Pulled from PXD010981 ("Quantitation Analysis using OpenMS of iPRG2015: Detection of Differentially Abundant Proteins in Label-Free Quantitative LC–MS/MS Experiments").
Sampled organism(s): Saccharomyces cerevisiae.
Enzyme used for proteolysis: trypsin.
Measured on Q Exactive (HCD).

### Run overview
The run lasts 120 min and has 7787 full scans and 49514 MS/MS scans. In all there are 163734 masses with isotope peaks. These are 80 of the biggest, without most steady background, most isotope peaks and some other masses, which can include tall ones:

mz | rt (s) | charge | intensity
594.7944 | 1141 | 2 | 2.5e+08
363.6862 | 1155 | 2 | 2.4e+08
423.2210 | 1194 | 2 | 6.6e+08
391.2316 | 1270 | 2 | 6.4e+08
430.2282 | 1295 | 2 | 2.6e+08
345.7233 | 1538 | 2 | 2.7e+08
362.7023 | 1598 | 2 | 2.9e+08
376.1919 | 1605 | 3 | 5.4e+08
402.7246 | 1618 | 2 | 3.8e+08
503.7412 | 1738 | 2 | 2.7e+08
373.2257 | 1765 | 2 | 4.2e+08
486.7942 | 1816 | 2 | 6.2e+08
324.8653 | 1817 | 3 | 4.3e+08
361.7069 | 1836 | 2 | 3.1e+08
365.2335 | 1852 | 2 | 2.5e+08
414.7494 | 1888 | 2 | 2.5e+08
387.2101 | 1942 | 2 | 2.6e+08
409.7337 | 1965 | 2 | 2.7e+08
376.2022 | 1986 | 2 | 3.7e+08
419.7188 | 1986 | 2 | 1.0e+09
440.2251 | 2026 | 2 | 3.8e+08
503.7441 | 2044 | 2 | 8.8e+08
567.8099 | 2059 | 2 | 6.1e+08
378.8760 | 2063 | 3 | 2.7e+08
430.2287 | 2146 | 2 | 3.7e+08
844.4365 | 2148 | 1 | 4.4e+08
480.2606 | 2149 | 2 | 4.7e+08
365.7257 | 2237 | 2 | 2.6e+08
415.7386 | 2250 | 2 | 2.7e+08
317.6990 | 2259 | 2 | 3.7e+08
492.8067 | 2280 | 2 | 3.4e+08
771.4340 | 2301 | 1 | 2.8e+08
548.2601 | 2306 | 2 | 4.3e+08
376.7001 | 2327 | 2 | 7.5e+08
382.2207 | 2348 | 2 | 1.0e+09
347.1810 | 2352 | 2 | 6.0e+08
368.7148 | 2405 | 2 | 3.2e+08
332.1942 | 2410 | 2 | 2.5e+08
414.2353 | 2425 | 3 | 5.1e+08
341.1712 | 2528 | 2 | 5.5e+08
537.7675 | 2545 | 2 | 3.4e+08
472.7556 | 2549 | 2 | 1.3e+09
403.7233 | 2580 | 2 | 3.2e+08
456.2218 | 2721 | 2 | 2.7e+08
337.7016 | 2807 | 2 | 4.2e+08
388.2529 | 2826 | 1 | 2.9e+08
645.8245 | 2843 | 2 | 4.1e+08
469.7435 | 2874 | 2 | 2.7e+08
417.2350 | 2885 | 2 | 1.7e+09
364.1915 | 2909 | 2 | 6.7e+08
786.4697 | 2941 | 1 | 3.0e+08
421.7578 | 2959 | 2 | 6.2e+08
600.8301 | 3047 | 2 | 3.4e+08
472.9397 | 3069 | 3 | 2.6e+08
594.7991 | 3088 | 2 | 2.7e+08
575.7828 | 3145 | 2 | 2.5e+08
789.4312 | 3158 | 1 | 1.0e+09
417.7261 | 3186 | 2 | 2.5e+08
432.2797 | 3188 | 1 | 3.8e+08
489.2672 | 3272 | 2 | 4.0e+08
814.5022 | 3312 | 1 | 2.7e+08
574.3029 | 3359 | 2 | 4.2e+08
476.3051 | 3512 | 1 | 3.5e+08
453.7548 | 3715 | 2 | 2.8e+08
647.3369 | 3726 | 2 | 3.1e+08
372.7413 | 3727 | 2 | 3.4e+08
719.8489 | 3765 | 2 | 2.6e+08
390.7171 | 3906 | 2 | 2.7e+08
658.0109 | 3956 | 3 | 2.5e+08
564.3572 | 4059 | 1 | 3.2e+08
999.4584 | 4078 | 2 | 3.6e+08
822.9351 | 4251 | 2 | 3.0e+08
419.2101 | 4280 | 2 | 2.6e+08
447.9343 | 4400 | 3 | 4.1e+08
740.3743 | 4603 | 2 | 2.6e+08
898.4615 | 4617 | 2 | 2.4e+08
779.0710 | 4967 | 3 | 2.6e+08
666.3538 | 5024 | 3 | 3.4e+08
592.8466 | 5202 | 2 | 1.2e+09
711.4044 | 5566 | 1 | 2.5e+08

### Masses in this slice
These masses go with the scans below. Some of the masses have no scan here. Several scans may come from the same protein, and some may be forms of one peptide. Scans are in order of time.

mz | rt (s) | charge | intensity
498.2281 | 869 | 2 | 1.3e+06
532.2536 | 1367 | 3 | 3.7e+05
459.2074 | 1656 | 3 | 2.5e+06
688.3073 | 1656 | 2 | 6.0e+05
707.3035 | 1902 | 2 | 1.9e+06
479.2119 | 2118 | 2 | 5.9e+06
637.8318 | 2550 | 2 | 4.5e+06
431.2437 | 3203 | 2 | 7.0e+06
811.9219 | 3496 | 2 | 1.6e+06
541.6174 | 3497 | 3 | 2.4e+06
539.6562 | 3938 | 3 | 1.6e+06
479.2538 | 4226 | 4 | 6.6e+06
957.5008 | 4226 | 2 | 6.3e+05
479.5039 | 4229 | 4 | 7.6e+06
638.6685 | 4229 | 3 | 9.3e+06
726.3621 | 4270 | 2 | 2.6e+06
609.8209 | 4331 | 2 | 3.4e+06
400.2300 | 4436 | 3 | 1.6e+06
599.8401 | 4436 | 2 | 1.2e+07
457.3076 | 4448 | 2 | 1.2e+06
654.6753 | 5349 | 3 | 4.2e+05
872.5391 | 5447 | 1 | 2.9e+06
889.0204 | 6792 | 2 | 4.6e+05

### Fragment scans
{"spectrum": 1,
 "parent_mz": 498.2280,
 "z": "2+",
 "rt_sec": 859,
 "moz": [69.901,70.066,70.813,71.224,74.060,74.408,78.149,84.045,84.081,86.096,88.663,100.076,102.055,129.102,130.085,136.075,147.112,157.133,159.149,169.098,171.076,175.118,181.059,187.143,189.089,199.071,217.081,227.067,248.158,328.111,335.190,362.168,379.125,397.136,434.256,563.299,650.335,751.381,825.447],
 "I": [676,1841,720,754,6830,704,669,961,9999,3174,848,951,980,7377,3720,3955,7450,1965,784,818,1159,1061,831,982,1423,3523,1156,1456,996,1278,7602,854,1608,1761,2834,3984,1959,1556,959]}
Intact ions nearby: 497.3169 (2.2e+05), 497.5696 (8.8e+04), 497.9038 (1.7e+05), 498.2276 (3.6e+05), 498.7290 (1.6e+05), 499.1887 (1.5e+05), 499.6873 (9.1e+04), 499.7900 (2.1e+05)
Putative peptide: EDTSEVSTK
Estimated confidence: near certain
Other possibilities: n/a
Peaks accounted for:
imm. T	74.060
imm. E-H2O	84.045
imm. K-NH3	84.081
a(1)	102.055
y(1)-H2O	129.102
y(1)-NH3	130.085
y(1)	147.112
a(2)	217.081
b(2)-H2O	227.067
y(2)	248.158
b(3)-H2O	328.111
y(3)	335.190
y(4)	434.256
y(5)	563.299
y(6)	650.335
y(7)	751.381

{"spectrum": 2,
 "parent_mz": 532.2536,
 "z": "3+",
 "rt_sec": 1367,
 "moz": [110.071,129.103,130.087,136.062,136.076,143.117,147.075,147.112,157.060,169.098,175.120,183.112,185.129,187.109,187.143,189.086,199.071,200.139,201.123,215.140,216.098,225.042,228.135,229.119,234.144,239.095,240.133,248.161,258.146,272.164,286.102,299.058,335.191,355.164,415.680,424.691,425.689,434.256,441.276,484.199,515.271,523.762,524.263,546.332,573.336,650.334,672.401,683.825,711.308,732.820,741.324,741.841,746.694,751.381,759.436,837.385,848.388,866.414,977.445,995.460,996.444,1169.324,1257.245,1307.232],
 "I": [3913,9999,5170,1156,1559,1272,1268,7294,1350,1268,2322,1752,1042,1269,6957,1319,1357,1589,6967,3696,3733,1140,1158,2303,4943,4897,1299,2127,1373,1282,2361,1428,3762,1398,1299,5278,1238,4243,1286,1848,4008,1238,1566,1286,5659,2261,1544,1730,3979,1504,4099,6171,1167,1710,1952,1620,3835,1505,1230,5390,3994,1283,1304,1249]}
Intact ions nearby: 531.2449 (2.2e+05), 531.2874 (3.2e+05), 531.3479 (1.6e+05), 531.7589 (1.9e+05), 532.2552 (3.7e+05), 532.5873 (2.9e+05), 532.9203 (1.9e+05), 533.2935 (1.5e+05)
Compared with scan 1, this peptide measures about 599.30 Da heavier. Shared peaks include scan 1's y(1), y(2), y(3), y(4), y(6) and y(7).
Putative peptide: IDNEKEDTSEVSTK
Estimated confidence: near certain
Other possibilities: n/a
Peaks accounted for:
y(1)-H2O	129.103
y(1)-NH3	130.087
y(1)	147.112
a(2)	201.123
b(2)	229.119
y(2)	248.161
y(3)	335.191
y(4)	434.256
y(6)	650.334
y(12)++	683.825
y(13)-NH3++	732.820
y(13)++	741.324
y(7)	751.381
y(8)-H2O	848.388
y(8)	866.414
y(9)-H2O	977.445
y(9)	995.460

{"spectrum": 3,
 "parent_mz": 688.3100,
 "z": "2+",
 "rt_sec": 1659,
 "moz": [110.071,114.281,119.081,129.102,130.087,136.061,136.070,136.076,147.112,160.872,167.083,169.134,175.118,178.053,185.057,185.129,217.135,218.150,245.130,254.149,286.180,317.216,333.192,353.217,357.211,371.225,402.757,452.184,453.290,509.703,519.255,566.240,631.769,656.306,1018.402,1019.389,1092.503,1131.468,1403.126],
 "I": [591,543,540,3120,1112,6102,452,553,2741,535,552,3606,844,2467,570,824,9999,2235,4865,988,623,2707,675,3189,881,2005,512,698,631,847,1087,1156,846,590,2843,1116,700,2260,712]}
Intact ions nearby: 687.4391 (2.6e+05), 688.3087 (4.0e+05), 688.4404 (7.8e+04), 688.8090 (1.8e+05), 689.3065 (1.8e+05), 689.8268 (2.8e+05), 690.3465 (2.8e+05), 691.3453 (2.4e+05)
Putative peptide: IMIDC(cam)SHGNSNK
Estimated confidence: near certain
Other possibilities: n/a
Peaks accounted for:
imm. H	110.071
y(1)-H2O	129.102
y(1)-NH3	130.087
y(1)	147.112
a(2)	217.135
b(2)	245.130
y(8)++	452.184
y(9)++	509.703
y(5)	519.255
y(10)++	566.240
y(11)++	631.769
y(6)	656.306
y(9)	1018.402
y(10)	1131.468

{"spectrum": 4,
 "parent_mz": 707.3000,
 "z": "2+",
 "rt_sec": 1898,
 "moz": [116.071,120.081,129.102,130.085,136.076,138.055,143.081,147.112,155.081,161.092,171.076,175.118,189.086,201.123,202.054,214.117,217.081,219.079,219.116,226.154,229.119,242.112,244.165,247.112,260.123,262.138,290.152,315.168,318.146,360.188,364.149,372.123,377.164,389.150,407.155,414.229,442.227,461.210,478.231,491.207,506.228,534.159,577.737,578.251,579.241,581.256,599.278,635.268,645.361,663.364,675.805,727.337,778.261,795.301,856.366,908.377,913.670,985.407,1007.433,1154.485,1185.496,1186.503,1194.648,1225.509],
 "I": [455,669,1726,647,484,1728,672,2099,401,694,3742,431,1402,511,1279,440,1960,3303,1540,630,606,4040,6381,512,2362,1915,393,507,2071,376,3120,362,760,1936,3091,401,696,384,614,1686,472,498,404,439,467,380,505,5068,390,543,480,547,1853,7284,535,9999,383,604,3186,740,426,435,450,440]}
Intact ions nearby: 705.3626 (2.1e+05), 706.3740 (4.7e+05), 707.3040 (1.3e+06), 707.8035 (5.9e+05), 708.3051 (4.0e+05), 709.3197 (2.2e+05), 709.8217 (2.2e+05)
Putative peptide: STAM(ox)VLC(cam)GSNDDK
Estimated confidence: near certain
Other possibilities: n/a
Peaks accounted for:
y(1)-H2O	129.102
y(1)-NH3	130.085
y(1)	147.112
a(2)	161.092
b(2)-H2O	171.076
b(2)	189.086
internal AM(ox)	219.079
internal M(ox)V-CO	219.116
b(3)-H2O	242.112
internal M(ox)V	247.112
b(3)	260.123
y(2)	262.138
internal AM(ox)V	318.146
y(3)	377.164
b(4)-H2O	389.150
b(4)	407.155
b(5)-CH4SO	442.227
a(5)	478.231
y(4)	491.207
b(5)	506.228
y(10)++	577.737
y(5)	578.251
y(6)	635.268
y(7)-NH3	778.261
y(7)	795.301
y(8)	908.377
y(9)	1007.433
y(10)	1154.485
y(11)	1225.509

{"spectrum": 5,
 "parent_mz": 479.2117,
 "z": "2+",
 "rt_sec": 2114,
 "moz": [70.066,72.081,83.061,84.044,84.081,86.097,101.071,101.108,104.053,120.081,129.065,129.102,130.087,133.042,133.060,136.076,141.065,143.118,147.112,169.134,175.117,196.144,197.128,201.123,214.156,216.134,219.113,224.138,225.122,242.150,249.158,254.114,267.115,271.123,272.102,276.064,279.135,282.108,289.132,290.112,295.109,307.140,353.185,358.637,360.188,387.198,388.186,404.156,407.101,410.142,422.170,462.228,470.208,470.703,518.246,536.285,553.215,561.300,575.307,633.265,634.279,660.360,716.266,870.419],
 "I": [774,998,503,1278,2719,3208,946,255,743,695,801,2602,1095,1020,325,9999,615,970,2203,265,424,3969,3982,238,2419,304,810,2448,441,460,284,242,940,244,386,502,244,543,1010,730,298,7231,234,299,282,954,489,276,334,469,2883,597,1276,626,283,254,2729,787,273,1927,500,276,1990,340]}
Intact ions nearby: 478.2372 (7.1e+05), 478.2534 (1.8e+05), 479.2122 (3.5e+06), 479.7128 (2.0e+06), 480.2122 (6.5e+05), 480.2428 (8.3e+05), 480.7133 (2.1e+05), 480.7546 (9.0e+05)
Putative peptide: QLYMDC(cam)K
Estimated confidence: near certain
Other possibilities: n/a
Peaks accounted for:
imm. Q-NH3	84.044
imm. K-NH3	84.081
imm. L/I	86.097
a(1)	101.071
imm. K	101.108
imm. M	104.053
y(1)-H2O	129.102
y(1)-NH3	130.087
imm. C(cam)	133.042
imm. Y	136.076
y(1)	147.112
a(2)	214.156
b(2)-H2O	224.138
b(2)-NH3	225.122
b(2)	242.150
internal YM-CO	267.115
internal DC(cam)	276.064
y(2)-H2O	289.132
y(2)-NH3	290.112
internal YM	295.109
y(2)	307.140
y(5)++	358.637
b(3)-H2O	387.198
b(3)-NH3	388.186
y(3)-H2O	404.156
internal MDC(cam)	407.101
y(3)	422.170
precursor-H2O++	470.208
precursor-NH3++	470.703
b(4)-H2O	518.246
y(4)	553.215
b(5)-H2O	633.265
y(5)	716.266

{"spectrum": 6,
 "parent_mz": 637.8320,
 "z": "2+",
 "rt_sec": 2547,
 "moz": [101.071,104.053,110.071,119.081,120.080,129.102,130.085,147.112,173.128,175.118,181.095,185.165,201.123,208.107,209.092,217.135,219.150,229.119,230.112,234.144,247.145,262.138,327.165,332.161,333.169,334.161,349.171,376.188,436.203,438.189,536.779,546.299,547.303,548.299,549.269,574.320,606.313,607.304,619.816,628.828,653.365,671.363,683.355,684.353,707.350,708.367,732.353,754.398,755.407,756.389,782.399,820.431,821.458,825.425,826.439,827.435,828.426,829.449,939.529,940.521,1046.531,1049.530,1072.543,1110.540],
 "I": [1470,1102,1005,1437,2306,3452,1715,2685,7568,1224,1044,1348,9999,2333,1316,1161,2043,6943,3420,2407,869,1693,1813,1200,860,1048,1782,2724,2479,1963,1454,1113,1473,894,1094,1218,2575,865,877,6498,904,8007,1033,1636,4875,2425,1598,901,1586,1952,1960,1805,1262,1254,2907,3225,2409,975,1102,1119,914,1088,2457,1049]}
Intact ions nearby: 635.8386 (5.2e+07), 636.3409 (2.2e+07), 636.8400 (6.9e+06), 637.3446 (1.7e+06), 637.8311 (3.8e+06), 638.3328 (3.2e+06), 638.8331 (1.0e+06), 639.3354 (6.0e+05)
Putative peptide: VEFVEPPKDSK
Estimated confidence: very likely
Other possibilities: n/a
Peaks accounted for:
imm. F	120.080
y(1)-H2O	129.102
y(1)-NH3	130.085
y(1)	147.112
a(2)	201.123
b(2)	229.119
y(2)	234.144
y(3)	349.171
b(3)	376.188
y(5)	574.320
precursor-H2O++	628.828
y(6)-H2O	653.365
y(6)	671.363
y(7)-H2O	782.399
y(9)	1046.531
b(10)-H2O	1110.540

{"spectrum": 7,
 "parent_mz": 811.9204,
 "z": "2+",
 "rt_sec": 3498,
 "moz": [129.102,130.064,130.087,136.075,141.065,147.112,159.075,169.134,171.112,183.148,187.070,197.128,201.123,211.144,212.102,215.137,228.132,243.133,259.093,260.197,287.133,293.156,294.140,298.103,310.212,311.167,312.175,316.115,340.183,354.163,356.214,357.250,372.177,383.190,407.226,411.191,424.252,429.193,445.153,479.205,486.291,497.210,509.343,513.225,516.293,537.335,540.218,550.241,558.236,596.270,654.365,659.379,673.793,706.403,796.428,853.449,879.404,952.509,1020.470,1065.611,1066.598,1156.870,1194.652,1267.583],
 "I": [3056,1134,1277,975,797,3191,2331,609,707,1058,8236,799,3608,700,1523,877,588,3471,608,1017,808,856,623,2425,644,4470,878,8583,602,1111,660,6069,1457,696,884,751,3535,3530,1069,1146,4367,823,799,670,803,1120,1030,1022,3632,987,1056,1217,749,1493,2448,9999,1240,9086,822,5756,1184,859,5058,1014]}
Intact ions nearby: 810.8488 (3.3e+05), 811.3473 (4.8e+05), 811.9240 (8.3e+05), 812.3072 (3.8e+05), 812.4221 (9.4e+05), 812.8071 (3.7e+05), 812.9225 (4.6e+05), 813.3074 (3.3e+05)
Putative peptide: GEELEIVGHNSTPLK
Estimated confidence: near certain
Other possibilities: n/a
Peaks accounted for:
y(1)-H2O	129.102
y(1)-NH3	130.087
y(1)	147.112
a(2)	159.075
internal PL-CO	183.148
b(2)	187.070
internal PL	211.144
internal EL-CO	215.137
internal EL	243.133
internal EE	259.093
y(2)	260.197
b(3)-H2O	298.103
b(3)	316.115
internal EEL-H2O	354.163
internal LEI	356.214
y(3)	357.250
internal EEL	372.177
b(4)-H2O	411.191
b(4)	429.193
b(5)	558.236
y(12)++	654.365
y(6)	659.379
y(7)	796.428
y(8)	853.449
y(9)	952.509
y(10)	1065.611
y(11)	1194.652

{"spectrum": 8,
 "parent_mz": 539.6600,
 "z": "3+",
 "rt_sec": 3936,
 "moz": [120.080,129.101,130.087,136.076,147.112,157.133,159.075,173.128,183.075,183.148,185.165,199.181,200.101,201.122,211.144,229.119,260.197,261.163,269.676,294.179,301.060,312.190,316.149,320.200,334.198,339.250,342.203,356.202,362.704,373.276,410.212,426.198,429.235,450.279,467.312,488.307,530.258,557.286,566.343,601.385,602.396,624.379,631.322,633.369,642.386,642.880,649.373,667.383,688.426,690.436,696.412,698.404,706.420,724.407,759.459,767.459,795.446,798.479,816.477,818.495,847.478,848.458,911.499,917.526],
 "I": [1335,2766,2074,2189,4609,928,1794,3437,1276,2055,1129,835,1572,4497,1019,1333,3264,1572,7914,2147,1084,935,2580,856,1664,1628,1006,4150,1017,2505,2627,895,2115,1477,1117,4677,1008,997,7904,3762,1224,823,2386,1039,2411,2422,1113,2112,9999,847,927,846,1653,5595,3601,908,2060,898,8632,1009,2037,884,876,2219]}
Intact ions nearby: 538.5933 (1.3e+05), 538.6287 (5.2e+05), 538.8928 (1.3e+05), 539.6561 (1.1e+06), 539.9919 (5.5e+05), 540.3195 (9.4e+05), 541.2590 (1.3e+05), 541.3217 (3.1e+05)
Putative peptide: unknown

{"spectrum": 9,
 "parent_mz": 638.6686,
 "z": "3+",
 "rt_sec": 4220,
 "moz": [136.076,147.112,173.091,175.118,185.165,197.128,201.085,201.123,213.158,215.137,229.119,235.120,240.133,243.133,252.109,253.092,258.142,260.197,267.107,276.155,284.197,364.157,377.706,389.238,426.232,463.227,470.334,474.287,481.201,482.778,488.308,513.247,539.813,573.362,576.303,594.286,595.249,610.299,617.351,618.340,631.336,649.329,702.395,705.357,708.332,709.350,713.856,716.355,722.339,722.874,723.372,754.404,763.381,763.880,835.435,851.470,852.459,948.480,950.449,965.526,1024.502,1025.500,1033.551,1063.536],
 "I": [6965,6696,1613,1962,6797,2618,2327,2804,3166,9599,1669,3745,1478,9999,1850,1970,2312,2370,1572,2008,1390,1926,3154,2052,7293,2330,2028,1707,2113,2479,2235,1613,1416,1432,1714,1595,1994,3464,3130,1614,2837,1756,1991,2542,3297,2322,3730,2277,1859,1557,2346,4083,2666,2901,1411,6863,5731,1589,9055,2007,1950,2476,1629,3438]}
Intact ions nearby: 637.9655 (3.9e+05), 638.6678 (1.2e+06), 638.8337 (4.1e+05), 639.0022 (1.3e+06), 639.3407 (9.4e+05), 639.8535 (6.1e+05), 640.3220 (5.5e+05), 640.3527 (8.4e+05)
Putative peptide: LEINHDLDLPHEVIEK
Estimated confidence: near certain
Other possibilities: n/a
Peaks accounted for:
y(1)	147.112
internal VI-CO	185.165
internal DL-CO	201.123
internal VI	213.158
a(2)	215.137
internal DL	229.119
internal PH	235.120
b(2)	243.133
internal NH	252.109
internal HD	253.092
y(2)-H2O	258.142
internal HE	267.107
y(2)	276.155
y(6)++	377.706
y(3)	389.238
y(7)++	426.232
internal DLPH	463.227
internal HDLD	481.201
y(8)++	482.778
y(4)	488.308
y(5)	617.351
b(11)++	649.329
internal PHEVIE	705.357
b(12)++	713.856
b(6)	722.339
y(12)++	722.874
y(12)++ M+1	723.372
y(6)	754.404
b(13)++	763.381
b(13)++ M+1	763.880
b(7)	835.435
y(7)	851.470
b(8)	950.449
b(9)	1063.536

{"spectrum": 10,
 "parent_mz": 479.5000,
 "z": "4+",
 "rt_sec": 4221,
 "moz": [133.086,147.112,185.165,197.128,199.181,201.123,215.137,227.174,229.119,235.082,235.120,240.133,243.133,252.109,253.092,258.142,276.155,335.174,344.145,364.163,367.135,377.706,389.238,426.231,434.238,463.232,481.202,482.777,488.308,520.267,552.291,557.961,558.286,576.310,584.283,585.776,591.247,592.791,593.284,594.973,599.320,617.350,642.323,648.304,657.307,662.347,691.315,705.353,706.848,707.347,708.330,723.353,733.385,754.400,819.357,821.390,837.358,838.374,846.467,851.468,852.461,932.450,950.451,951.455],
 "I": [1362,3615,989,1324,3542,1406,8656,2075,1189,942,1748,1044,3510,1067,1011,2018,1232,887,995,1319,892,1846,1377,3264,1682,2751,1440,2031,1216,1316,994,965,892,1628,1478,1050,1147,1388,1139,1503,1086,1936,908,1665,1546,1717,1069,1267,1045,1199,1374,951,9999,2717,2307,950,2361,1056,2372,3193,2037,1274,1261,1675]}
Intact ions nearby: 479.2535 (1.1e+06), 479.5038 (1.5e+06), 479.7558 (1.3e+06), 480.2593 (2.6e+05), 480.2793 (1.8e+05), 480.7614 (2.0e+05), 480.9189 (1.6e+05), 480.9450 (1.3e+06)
Against scan 9, the neutral mass is about 0.99 Da heavier. Shared peaks include scan 9's y(3), y(4), y(5), y(6), y(6)++, y(7), y(7)++ and y(8)++. Moved by the same mass: that scan's b(8) to 951.455.
Putative peptide: LEIN(deam)HDLDLPHEVIEK
Estimated confidence: toss-up
Other possibilities: LEINHDLDLPHEVIEK picked at isotope +1, toss-up
Peaks accounted for, taking the likeliest candidate:
y(1)	147.112
a(2)	215.137
b(2)	243.133
y(2)-H2O	258.142
y(2)	276.155
internal DLD	344.145
internal PHE	364.163
y(6)++	377.706
y(3)	389.238
y(7)++	426.231
internal DLPH	463.232
internal IN(deam)HD	481.202
y(8)++	482.777
y(4)	488.308
y(14)+++	558.286
internal PHEVI	576.310
y(5)	617.350
internal PHEVIE	705.353
y(6)	754.400
y(7)	851.468
b(8)	951.455

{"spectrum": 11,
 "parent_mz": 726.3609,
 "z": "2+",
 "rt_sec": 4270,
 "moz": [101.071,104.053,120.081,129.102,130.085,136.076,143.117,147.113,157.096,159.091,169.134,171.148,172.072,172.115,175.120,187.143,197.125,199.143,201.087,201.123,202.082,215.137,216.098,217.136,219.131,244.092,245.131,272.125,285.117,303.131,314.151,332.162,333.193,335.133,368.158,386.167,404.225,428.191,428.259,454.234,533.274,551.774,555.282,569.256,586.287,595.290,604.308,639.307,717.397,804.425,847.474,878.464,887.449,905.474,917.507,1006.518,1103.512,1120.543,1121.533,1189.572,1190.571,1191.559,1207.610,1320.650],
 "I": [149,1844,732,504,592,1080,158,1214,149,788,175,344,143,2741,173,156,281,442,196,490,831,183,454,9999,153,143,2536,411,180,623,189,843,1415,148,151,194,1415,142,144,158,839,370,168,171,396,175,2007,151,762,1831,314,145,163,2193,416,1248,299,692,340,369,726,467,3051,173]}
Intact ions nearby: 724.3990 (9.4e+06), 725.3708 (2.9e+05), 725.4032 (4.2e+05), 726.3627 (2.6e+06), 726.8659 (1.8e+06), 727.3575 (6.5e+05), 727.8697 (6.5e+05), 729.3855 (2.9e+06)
Putative peptide: MLSNTTSIAEAWK
Estimated confidence: near certain
Other possibilities: n/a
Peaks accounted for:
imm. M	104.053
y(1)-H2O	129.102
y(1)-NH3	130.085
y(1)	147.113
imm. W	159.091
internal AE	201.087
internal LS	201.123
internal SN	202.082
internal NT	216.098
a(2)	217.136
b(2)	245.131
internal AEA	272.125
internal SNT-H2O	285.117
internal SNT	303.131
b(3)-H2O	314.151
b(3)	332.162
y(2)	333.193
y(3)	404.225
b(4)-H2O	428.191
y(4)	533.274
y(10)-H2O++	551.774
y(5)-H2O	586.287
y(11)-H2O++	595.290
y(5)	604.308
y(6)	717.397
y(7)	804.425
y(8)-H2O	887.449
y(8)	905.474
y(9)	1006.518
y(10)	1120.543
y(11)-H2O	1189.572
y(11)-NH3	1190.571
y(11)	1207.610

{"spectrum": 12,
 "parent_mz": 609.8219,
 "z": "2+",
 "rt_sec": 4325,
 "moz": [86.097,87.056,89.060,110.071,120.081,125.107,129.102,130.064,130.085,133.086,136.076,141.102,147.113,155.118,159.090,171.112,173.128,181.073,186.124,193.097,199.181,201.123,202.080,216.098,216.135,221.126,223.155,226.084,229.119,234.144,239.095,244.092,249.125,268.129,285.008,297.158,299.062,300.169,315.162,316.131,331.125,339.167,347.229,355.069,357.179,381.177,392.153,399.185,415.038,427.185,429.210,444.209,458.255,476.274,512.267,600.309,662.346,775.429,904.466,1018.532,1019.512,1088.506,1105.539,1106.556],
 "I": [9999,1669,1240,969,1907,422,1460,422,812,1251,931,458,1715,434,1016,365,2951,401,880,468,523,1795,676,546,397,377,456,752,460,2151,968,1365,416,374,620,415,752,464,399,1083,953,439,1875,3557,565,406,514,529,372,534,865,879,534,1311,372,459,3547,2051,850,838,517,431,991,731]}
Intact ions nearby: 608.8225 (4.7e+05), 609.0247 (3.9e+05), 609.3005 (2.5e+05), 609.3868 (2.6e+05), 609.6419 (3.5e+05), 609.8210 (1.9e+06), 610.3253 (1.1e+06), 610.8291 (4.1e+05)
Putative peptide: LSNEIWELSK
Estimated confidence: near certain
Other possibilities: n/a
Peaks accounted for:
imm. L/I	86.097
imm. N	87.056
y(1)-H2O	129.102
y(1)-NH3	130.085
y(1)	147.113
imm. W	159.090
a(2)	173.128
b(2)	201.123
internal SN	202.080
internal NE-CO	216.098
y(2)-H2O	216.135
internal NE-H2O	226.084
y(2)	234.144
internal NE	244.092
b(3)-H2O	297.158
internal IW	300.169
b(3)	315.162
internal WE	316.131
internal SNE	331.125
internal NEI-H2O	339.167
y(3)	347.229
internal NEI	357.179
b(4)-NH3	427.185
internal EIW	429.210
b(4)	444.209
y(4)-H2O	458.255
y(4)	476.274
y(5)	662.346
y(6)	775.429
y(7)	904.466
y(8)	1018.532
y(9)-NH3	1088.506
y(9)	1105.539

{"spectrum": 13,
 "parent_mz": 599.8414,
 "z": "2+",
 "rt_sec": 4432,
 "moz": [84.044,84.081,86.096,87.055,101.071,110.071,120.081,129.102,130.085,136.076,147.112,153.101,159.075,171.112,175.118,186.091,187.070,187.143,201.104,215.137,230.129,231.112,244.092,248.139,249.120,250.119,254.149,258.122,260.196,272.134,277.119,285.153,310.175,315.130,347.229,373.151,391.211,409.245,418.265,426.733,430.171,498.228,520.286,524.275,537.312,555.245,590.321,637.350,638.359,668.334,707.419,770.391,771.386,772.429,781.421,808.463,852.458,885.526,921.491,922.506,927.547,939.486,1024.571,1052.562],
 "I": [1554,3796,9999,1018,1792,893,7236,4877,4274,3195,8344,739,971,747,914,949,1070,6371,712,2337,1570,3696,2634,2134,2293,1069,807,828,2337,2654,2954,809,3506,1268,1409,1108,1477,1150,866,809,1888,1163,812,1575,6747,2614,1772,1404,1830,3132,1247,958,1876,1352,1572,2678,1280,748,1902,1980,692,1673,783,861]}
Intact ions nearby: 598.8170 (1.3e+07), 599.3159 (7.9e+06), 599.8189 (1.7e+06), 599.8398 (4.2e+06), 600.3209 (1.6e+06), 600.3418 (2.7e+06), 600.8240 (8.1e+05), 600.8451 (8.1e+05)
Putative peptide: RDPADLLASLK
Estimated confidence: near certain
Other possibilities: n/a
Peaks accounted for:
imm. K-NH3	84.081
imm. L/I	86.096
y(1)-H2O	129.102
y(1)-NH3	130.085
y(1)	147.112
y(2)	260.196
b(2)	272.134
y(3)	347.229
b(7)++	391.211
y(4)	418.265
b(8)++	426.733
b(5)	555.245
b(6)	668.334
b(7)	781.421
b(8)	852.458
y(9)	927.547
b(9)	939.486
y(10)-H2O	1024.571
b(10)	1052.562

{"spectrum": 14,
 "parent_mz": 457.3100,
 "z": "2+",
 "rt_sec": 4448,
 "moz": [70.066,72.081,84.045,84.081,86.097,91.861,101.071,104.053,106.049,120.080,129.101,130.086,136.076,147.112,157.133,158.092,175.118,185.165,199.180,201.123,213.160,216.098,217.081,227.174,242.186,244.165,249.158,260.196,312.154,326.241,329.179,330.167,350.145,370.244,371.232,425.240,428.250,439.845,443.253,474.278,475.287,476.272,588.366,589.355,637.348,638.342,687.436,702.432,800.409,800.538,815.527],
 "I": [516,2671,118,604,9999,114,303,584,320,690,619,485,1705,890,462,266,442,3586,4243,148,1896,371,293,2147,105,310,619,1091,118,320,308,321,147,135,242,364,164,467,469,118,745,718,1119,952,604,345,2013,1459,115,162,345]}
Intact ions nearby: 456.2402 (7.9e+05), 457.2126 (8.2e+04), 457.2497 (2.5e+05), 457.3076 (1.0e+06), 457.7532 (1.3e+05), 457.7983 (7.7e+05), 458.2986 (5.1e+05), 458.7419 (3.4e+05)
Putative peptide: LLVLSQLK
Estimated confidence: very likely
Other possibilities: n/a
Peaks accounted for:
imm. V	72.081
imm. Q-NH3	84.045
imm. K-NH3	84.081
imm. L/I	86.097
imm. Q	101.071
y(1)-H2O	129.101
y(1)-NH3	130.086
y(1)	147.112
internal LV-CO	185.165
a(2)	199.180
internal LS	201.123
internal LV	213.160
internal SQ	216.098
b(2)	227.174
y(2)-H2O	242.186
y(2)	260.196
b(3)	326.241
internal LSQ	329.179
y(3)-H2O	370.244
y(3)-NH3	371.232
internal VLSQ	428.250
y(4)	475.287
y(5)	588.366
y(6)	687.436

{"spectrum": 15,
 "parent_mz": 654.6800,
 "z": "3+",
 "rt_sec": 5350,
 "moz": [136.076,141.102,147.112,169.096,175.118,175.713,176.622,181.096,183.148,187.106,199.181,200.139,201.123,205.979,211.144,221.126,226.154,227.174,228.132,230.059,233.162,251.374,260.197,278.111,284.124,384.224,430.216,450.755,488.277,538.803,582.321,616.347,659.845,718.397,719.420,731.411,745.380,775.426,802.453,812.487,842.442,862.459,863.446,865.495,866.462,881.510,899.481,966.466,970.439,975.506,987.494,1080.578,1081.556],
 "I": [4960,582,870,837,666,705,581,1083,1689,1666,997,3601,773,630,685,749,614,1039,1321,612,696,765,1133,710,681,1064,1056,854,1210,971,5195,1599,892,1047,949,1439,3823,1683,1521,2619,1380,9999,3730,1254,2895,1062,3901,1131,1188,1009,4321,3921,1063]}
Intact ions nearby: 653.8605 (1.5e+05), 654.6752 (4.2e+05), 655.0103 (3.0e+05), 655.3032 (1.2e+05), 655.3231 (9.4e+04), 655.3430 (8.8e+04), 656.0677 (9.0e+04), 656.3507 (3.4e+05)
Putative peptide: KPEGAVYNQISSALEDLK
Estimated confidence: very likely
Other possibilities: n/a
Peaks accounted for:
imm. Y	136.076
y(1)	147.112
b(3)-H2O++	169.096
b(2)	226.154
internal GAV	228.132
y(2)	260.197
internal PEG	284.124
b(8)++	430.216
y(9)++	488.277
b(6)	582.321
b(7)	745.380
y(7)	775.426
y(8)	862.459
b(9)	987.494

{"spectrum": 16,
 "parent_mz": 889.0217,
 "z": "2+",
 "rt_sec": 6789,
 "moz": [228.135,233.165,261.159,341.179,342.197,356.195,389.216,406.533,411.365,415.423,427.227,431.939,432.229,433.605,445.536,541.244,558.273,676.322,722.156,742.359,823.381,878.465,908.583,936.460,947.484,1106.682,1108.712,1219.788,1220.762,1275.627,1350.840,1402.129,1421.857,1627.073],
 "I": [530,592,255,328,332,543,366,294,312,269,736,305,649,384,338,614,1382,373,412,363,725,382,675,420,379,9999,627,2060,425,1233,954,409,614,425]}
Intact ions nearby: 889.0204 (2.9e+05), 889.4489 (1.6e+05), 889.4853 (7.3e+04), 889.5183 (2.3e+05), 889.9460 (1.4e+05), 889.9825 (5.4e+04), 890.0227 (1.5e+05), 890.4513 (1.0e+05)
Putative peptide: NLQAMLPTPTVPLLLR
Estimated confidence: very likely
Other possibilities: n/a
Peaks accounted for:
b(2)	228.135
b(3)	356.195
b(4)	427.227
b(5)-NH3	541.244
b(5)	558.273
y(8)	908.583
y(10)	1106.682
y(11)	1219.788
y(12)	1350.840
y(13)	1421.857

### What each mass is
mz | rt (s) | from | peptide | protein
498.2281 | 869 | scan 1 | EDTSEVSTK | DBP5
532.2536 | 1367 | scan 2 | IDNEKEDTSEVSTK | DBP5
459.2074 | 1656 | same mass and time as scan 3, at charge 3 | IMIDC(cam)SHGNSNK | ARO3
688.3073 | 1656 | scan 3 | IMIDC(cam)SHGNSNK | ARO3
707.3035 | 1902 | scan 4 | STAM(ox)VLC(cam)GSNDDK | ARC1
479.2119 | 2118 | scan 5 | QLYMDC(cam)K | DBP5
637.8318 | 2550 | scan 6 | VEFVEPPKDSK | ARC1
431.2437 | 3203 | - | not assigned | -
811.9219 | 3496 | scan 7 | GEELEIVGHNSTPLK | TUF1
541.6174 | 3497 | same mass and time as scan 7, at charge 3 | GEELEIVGHNSTPLK | TUF1
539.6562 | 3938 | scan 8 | not assigned | -
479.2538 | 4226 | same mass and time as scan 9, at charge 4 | LEINHDLDLPHEVIEK | ARC1
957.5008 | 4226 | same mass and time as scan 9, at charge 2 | LEINHDLDLPHEVIEK | ARC1
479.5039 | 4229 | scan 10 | LEIN(deam)HDLDLPHEVIEK (uncertain) | ARC1
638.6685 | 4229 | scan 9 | LEINHDLDLPHEVIEK | ARC1
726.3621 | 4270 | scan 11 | MLSNTTSIAEAWK | TUB1
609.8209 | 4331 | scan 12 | LSNEIWELSK | PUF6
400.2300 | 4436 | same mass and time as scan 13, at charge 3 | RDPADLLASLK | DBP5
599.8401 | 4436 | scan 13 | RDPADLLASLK | DBP5
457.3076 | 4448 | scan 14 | LLVLSQLK | PCF11
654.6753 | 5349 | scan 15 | KPEGAVYNQISSALEDLK | SYH1
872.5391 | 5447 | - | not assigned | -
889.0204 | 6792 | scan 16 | NLQAMLPTPTVPLLLR | PCF11

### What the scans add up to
- Scans 1, 2, 5 and 13: 4 peptides of ATP-dependent RNA helicase DBP5 (DBP5, P20449). These scans cover residues 6-30 and 306-312 of its 482 residues.
- Scans 4, 6, 9 and 10: 3 peptides of tRNA-aminoacylation cofactor ARC1 (ARC1, P46672). These scans cover residues 117-132 and 278-301 of its 376 residues.
- Scans 14 and 16: 2 peptides of Protein PCF11 (PCF11, P39081). These scans cover residues 145-160 and 186-193 of its 626 residues.